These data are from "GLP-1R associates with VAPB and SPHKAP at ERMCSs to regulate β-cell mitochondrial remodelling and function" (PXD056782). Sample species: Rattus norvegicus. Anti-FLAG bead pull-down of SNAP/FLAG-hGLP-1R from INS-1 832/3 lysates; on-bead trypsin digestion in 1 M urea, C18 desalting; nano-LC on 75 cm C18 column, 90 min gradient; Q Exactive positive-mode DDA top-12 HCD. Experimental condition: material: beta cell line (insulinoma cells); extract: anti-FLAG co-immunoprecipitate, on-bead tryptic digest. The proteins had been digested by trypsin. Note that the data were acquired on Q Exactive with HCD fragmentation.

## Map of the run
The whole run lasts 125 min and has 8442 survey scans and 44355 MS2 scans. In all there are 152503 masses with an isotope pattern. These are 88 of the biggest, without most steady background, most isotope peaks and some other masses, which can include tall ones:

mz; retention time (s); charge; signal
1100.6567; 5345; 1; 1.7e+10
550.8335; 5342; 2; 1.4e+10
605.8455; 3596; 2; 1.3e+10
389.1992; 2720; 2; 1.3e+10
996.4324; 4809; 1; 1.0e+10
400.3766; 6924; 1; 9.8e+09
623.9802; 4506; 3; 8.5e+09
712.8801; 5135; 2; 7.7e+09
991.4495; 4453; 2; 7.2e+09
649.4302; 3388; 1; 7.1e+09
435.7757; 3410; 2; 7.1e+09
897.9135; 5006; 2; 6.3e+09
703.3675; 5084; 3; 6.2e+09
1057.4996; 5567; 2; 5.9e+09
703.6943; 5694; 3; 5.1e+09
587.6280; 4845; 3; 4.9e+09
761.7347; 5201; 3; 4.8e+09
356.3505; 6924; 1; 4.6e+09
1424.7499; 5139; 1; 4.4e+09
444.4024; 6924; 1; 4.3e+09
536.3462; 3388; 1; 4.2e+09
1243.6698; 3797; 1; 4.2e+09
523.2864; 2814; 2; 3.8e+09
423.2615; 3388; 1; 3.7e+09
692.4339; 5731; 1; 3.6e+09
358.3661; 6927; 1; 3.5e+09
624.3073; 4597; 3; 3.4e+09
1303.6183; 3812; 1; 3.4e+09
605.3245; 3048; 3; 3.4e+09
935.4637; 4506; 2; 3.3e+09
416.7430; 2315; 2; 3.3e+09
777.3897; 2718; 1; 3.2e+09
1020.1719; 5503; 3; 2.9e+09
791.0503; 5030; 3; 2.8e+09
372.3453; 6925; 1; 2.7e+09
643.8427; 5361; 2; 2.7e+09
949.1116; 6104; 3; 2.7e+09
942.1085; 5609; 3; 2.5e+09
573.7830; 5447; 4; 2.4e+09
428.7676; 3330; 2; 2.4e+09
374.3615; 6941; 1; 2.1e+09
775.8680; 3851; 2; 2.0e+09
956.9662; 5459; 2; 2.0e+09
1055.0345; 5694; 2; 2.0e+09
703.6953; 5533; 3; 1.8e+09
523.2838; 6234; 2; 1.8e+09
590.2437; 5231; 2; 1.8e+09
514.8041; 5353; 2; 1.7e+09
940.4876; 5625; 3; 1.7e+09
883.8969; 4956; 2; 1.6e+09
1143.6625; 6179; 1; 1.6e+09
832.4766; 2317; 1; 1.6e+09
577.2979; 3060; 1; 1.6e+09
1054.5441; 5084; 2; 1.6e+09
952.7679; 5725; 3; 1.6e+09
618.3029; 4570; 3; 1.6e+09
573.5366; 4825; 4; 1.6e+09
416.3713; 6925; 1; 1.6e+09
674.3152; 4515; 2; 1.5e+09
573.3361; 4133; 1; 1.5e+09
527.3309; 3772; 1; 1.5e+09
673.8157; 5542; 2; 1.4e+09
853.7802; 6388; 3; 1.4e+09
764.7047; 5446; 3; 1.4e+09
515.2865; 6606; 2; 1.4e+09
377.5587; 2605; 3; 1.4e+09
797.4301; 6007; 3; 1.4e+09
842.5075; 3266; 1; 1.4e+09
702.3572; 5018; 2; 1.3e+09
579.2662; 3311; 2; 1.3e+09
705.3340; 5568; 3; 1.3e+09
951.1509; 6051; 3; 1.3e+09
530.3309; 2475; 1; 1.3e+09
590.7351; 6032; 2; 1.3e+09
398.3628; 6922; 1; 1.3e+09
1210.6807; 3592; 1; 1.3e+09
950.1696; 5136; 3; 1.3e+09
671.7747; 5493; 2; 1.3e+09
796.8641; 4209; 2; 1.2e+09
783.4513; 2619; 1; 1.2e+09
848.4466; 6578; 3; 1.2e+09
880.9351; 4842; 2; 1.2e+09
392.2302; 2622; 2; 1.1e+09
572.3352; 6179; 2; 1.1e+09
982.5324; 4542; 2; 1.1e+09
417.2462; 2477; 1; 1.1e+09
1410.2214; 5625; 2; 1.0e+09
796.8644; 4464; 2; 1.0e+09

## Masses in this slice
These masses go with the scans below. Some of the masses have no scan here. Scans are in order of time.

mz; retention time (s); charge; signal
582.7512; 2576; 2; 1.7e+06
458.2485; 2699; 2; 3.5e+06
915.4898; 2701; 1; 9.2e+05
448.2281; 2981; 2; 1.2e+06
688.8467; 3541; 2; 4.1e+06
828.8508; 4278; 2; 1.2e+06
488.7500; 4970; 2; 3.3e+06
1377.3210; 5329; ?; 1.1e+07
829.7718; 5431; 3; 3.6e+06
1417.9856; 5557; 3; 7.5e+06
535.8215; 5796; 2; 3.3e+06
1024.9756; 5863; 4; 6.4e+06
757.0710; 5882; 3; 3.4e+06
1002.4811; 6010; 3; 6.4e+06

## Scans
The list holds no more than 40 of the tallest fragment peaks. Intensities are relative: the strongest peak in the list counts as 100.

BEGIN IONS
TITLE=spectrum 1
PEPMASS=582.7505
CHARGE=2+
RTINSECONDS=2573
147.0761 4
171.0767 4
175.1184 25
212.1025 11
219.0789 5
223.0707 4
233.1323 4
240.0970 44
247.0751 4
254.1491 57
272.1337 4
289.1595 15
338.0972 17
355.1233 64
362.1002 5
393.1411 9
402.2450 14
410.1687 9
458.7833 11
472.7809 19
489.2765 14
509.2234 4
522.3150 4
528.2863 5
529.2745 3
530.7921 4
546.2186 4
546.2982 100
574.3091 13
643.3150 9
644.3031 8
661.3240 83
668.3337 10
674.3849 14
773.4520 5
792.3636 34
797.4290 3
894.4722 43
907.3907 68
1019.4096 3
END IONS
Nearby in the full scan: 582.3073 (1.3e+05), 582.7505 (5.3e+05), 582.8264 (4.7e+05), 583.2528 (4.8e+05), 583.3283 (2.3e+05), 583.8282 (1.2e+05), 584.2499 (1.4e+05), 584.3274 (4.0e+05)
Interpreted peaks:
546.30: y5
661.32: y6
907.39: y8
355.12: b3-H2O
240.10: b2-H2O
792.36: y7
175.12: y1
289.16: y2
489.28: y4
402.25: y3
643.32: y6-H2O
644.30: y6-NH3
219.08: internal-DM-CO
362.10: internal-DMD
528.29: y5-H2O
247.08: internal-DM
272.13: y2-NH3
509.22: y9-H2O++
529.27: y5-NH3
Top candidate: EQDMDGSLNR, probability 0.99

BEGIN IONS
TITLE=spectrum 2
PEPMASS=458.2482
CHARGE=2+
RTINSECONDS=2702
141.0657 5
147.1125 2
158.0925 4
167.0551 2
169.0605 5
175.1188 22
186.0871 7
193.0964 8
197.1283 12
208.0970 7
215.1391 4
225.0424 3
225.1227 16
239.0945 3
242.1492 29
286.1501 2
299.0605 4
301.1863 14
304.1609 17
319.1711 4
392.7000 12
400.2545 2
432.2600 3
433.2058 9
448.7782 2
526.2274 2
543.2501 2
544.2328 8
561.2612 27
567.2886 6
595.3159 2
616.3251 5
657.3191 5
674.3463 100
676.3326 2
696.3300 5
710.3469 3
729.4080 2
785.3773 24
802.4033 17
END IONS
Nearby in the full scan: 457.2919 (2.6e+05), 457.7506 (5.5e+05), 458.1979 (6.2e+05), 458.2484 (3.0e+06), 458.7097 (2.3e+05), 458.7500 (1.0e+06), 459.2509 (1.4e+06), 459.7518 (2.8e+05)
Interpreted peaks:
674.35: y5
242.15: b2
561.26: y4
785.38: y6-NH3
175.12: y1
802.40: y6
304.16: y2
225.12: b2-NH3
392.70: y6-H2O++
433.21: y3
544.23: y4-NH3
657.32: y5-NH3
158.09: y1-NH3
543.25: y4-H2O
286.15: y2-H2O
Top candidate: LQLQEER, probability 0.98

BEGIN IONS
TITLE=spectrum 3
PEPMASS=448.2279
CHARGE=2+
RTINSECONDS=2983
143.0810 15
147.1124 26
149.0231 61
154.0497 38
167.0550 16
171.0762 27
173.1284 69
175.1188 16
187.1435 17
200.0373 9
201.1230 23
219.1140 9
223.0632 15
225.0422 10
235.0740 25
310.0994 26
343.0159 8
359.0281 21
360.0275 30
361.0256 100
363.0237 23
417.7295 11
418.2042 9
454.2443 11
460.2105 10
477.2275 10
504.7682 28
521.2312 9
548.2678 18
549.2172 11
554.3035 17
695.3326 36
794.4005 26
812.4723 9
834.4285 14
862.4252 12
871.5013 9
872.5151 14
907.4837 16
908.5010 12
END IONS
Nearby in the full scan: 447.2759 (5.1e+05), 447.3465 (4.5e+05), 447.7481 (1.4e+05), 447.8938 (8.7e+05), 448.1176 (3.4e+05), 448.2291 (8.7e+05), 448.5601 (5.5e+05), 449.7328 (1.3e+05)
Interpreted peaks:
173.13: a2
695.33: y6
147.11: y1
201.12: b2
548.27: b5
477.23: y4
Top candidate: SLFAENSK, probability 0.99

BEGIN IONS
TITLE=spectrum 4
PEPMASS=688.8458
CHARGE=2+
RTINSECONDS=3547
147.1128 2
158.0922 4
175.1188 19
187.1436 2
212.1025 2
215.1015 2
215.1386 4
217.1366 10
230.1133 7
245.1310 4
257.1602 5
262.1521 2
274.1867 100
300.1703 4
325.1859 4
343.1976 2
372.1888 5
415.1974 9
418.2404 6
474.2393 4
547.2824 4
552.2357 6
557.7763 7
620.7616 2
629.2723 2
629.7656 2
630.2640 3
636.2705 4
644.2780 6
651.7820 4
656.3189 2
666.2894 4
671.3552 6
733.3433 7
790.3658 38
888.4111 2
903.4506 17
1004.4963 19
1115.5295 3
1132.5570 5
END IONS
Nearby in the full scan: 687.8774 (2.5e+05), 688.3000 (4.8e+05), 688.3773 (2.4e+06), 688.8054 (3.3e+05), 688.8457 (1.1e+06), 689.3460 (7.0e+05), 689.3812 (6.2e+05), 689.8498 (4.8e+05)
Interpreted peaks:
790.37: y8
175.12: y1
1004.50: y10
903.45: y9
217.14: a2
733.34: y7
557.78: y11-H2O++
230.11: internal-QT
418.24: y4
1132.56: y11
547.28: y5
158.09: y1-NH3
245.13: b2
325.19: internal-LQT-H2O
215.14: internal-TL
474.24: b4
1115.53: b11
212.10: internal-QT-H2O
343.20: internal-LQT
262.15: y2
187.14: internal-TL-CO
Top candidate: MLQTLGGEEGVSR, probability 0.99

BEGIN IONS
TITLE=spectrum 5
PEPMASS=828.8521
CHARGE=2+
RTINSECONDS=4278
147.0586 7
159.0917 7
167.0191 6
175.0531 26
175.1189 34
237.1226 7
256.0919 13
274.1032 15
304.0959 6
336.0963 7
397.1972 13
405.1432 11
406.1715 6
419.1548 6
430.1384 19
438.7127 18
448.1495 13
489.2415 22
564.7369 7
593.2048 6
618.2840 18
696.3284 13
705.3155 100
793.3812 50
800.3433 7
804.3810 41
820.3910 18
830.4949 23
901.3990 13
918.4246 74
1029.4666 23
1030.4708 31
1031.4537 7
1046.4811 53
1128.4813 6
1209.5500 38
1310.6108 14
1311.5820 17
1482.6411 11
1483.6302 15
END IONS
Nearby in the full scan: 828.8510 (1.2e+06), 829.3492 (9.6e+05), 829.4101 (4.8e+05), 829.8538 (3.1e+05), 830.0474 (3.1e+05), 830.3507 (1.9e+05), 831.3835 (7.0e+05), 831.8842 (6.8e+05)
Interpreted peaks:
705.32: y6
918.42: y8
1046.48: y9
804.38: y7
1209.55: y10
175.12: y1
175.05: b1
1029.47: y9-NH3
489.24: y4
430.14: b4-H2O
618.28: y5
274.10: internal-GDT
1310.61: y11
448.15: b4
901.40: y8-NH3
256.09: internal-GDT-H2O
1482.64: y13
147.06: a1
593.20: b5-H2O
406.17: internal-YQN
Top candidate: (carb)-MGDTYQNVSENAER, probability 0.90

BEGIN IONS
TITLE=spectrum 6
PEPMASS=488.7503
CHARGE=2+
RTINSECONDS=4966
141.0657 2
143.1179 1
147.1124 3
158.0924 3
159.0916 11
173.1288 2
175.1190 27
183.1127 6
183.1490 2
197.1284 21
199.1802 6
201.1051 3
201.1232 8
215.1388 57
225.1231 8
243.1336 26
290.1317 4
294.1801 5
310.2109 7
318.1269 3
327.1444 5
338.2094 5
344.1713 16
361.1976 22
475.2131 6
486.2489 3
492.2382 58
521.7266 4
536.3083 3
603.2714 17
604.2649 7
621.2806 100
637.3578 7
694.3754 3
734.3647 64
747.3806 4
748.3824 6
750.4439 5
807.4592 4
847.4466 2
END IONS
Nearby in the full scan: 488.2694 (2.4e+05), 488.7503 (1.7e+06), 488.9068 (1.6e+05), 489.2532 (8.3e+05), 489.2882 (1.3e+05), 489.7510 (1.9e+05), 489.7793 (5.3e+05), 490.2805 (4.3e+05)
Interpreted peaks:
621.28: y4
734.36: y5
492.24: y3
215.14: a2
175.12: y1
243.13: b2
361.20: y2
603.27: y4-H2O
344.17: y2-NH3
159.09: immonium W
225.12: b2-H2O
475.21: y3-NH3
338.21: b3-H2O
290.13: internal-MW-CO
158.09: y1-NH3
318.13: internal-MW
847.45: y6
Top candidate: ELIEMWR, probability 0.99

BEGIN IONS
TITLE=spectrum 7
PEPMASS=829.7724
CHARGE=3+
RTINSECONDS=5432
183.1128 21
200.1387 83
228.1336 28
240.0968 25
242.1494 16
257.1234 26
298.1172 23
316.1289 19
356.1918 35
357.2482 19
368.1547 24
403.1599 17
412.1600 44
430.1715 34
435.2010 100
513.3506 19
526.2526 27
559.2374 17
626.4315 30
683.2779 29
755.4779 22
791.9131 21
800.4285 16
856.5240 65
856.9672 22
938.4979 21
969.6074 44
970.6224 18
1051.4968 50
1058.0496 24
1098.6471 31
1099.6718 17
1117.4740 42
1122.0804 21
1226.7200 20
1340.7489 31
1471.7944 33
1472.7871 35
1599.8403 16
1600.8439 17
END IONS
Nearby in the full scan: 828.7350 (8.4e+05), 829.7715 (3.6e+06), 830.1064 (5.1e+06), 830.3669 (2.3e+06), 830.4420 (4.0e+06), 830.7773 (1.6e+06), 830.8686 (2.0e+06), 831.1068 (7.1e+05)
Interpreted peaks:
200.14: a2
856.52: y7
969.61: y8
1472.79: y12 iso1
356.19: b3
1471.79: y12
1340.75: y11
1098.65: y9
626.43: y5
228.13: b2
257.12: internal-QQ
1058.05: y17-NH3++
755.48: y6
856.97: y14++
938.50: y15++
1122.08: y18-NH3++
791.91: y13-NH3++
1226.72: y10
513.35: y4
357.25: y3
1600.84: y13 iso1
800.43: y13++
242.15: internal-LQ
1599.84: y13
Top candidate: NLQQQYLQMNQEITELRPLK, probability 0.99

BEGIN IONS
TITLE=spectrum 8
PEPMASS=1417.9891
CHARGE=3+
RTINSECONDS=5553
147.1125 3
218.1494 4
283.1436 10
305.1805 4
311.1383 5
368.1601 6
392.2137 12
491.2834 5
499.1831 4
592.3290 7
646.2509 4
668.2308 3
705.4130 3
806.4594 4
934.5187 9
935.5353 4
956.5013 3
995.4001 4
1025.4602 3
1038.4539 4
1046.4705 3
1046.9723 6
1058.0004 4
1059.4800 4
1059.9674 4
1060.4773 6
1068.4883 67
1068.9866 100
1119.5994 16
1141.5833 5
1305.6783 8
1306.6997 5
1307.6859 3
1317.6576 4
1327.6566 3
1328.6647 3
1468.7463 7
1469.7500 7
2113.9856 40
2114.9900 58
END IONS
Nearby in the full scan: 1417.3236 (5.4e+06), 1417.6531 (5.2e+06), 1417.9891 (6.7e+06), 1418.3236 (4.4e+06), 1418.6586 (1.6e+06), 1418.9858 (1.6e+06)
Interpreted peaks: none
Top candidate: not identified

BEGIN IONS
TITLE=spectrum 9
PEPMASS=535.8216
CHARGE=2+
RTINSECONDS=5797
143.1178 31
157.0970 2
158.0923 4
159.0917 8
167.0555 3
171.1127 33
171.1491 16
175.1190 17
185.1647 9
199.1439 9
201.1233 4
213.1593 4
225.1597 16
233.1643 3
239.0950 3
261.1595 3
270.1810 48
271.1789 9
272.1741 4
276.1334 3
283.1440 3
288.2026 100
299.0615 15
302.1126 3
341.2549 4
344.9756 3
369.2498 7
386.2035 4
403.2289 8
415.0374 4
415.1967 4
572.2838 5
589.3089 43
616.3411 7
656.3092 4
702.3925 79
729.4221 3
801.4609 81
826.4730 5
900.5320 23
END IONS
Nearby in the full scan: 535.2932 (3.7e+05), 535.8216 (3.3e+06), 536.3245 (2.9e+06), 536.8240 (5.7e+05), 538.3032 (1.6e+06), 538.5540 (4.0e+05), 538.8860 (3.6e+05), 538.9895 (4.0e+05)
Interpreted peaks:
288.20: y2
801.46: y6
702.39: y5
270.18: b3
589.31: y4
171.11: b2
143.12: a2
900.53: y7
175.12: y1
171.15: internal-VV-CO
271.18: y2-NH3
185.16: internal-LV-CO
199.14: internal-VV
403.23: y3
159.09: immonium W
369.25: b4
572.28: y4-NH3
213.16: internal-LV
158.09: y1-NH3
415.20: internal-IWD
386.20: y3-NH3
341.25: a4
302.11: internal-WD
Top candidate: GLVVIWDLR, probability 0.99

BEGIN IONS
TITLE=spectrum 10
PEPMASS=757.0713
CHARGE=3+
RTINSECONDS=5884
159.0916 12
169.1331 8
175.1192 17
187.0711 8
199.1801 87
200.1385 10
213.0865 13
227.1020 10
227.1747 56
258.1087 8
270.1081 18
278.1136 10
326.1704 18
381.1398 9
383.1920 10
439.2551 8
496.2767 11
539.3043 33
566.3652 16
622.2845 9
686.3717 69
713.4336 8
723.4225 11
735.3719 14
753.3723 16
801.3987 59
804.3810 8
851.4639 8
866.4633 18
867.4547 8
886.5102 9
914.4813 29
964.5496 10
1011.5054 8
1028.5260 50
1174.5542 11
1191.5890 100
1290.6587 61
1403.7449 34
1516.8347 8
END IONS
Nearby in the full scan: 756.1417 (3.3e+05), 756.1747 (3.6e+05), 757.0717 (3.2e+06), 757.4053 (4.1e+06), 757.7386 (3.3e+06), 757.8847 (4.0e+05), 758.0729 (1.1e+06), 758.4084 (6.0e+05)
Interpreted peaks:
1191.59: y10
199.18: a2
686.37: y6
1290.66: y11
801.40: y7
227.17: b2
1028.53: y9
1403.74: y12
539.30: y5
914.48: y8
866.46: b9
270.11: internal-GPD
326.17: internal-PDL
175.12: y1
753.37: b8
735.37: b8-H2O
213.09: internal-PD
1174.55: y10-NH3
278.11: internal-YN
383.19: internal-GPDL
258.11: internal-AGE
1011.51: y9-NH3
439.26: internal-PDLL
187.07: internal-GE
1516.83: y13
Top candidate: LLAGEGPDLLVYNLDFGGHLR, probability 0.99

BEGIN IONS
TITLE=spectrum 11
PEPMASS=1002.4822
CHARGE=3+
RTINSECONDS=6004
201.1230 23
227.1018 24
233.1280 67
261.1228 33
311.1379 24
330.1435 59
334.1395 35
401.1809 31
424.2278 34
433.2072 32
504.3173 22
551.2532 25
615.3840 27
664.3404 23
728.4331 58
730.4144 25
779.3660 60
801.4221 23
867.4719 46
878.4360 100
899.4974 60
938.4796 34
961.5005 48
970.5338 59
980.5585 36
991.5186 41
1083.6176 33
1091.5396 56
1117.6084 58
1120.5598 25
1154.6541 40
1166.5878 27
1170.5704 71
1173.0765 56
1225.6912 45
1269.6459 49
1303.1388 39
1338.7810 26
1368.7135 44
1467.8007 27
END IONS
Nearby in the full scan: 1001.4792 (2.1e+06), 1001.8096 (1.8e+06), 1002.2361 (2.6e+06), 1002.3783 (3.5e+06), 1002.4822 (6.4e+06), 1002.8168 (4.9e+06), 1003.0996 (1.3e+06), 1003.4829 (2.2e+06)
Interpreted peaks:
330.14: b3
1117.61: y9
1091.54: y18++
1173.08: y19++
867.47: y7
1303.14: y21++
980.56: y8
401.18: b4
615.38: y5
730.41: y6
Top candidate: (pyro)-QAFAPYYSEDYTENLLHLHDVEVIR, probability 0.90

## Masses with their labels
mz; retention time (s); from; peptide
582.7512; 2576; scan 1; EQDMDGSLNR
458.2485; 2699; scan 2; LQLQEER
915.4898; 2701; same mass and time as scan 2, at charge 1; LQLQEER
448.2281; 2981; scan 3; SLFAENSK
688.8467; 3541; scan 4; MLQTLGGEEGVSR
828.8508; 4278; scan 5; (carb)-MGDTYQNVSENAER
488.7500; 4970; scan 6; ELIEMWR
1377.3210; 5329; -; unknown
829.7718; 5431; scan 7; NLQQQYLQMNQEITELRPLK
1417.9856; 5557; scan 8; unknown
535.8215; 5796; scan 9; GLVVIWDLR
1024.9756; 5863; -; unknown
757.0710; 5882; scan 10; LLAGEGPDLLVYNLDFGGHLR
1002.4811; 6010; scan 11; (pyro)-QAFAPYYSEDYTENLLHLHDVEVIR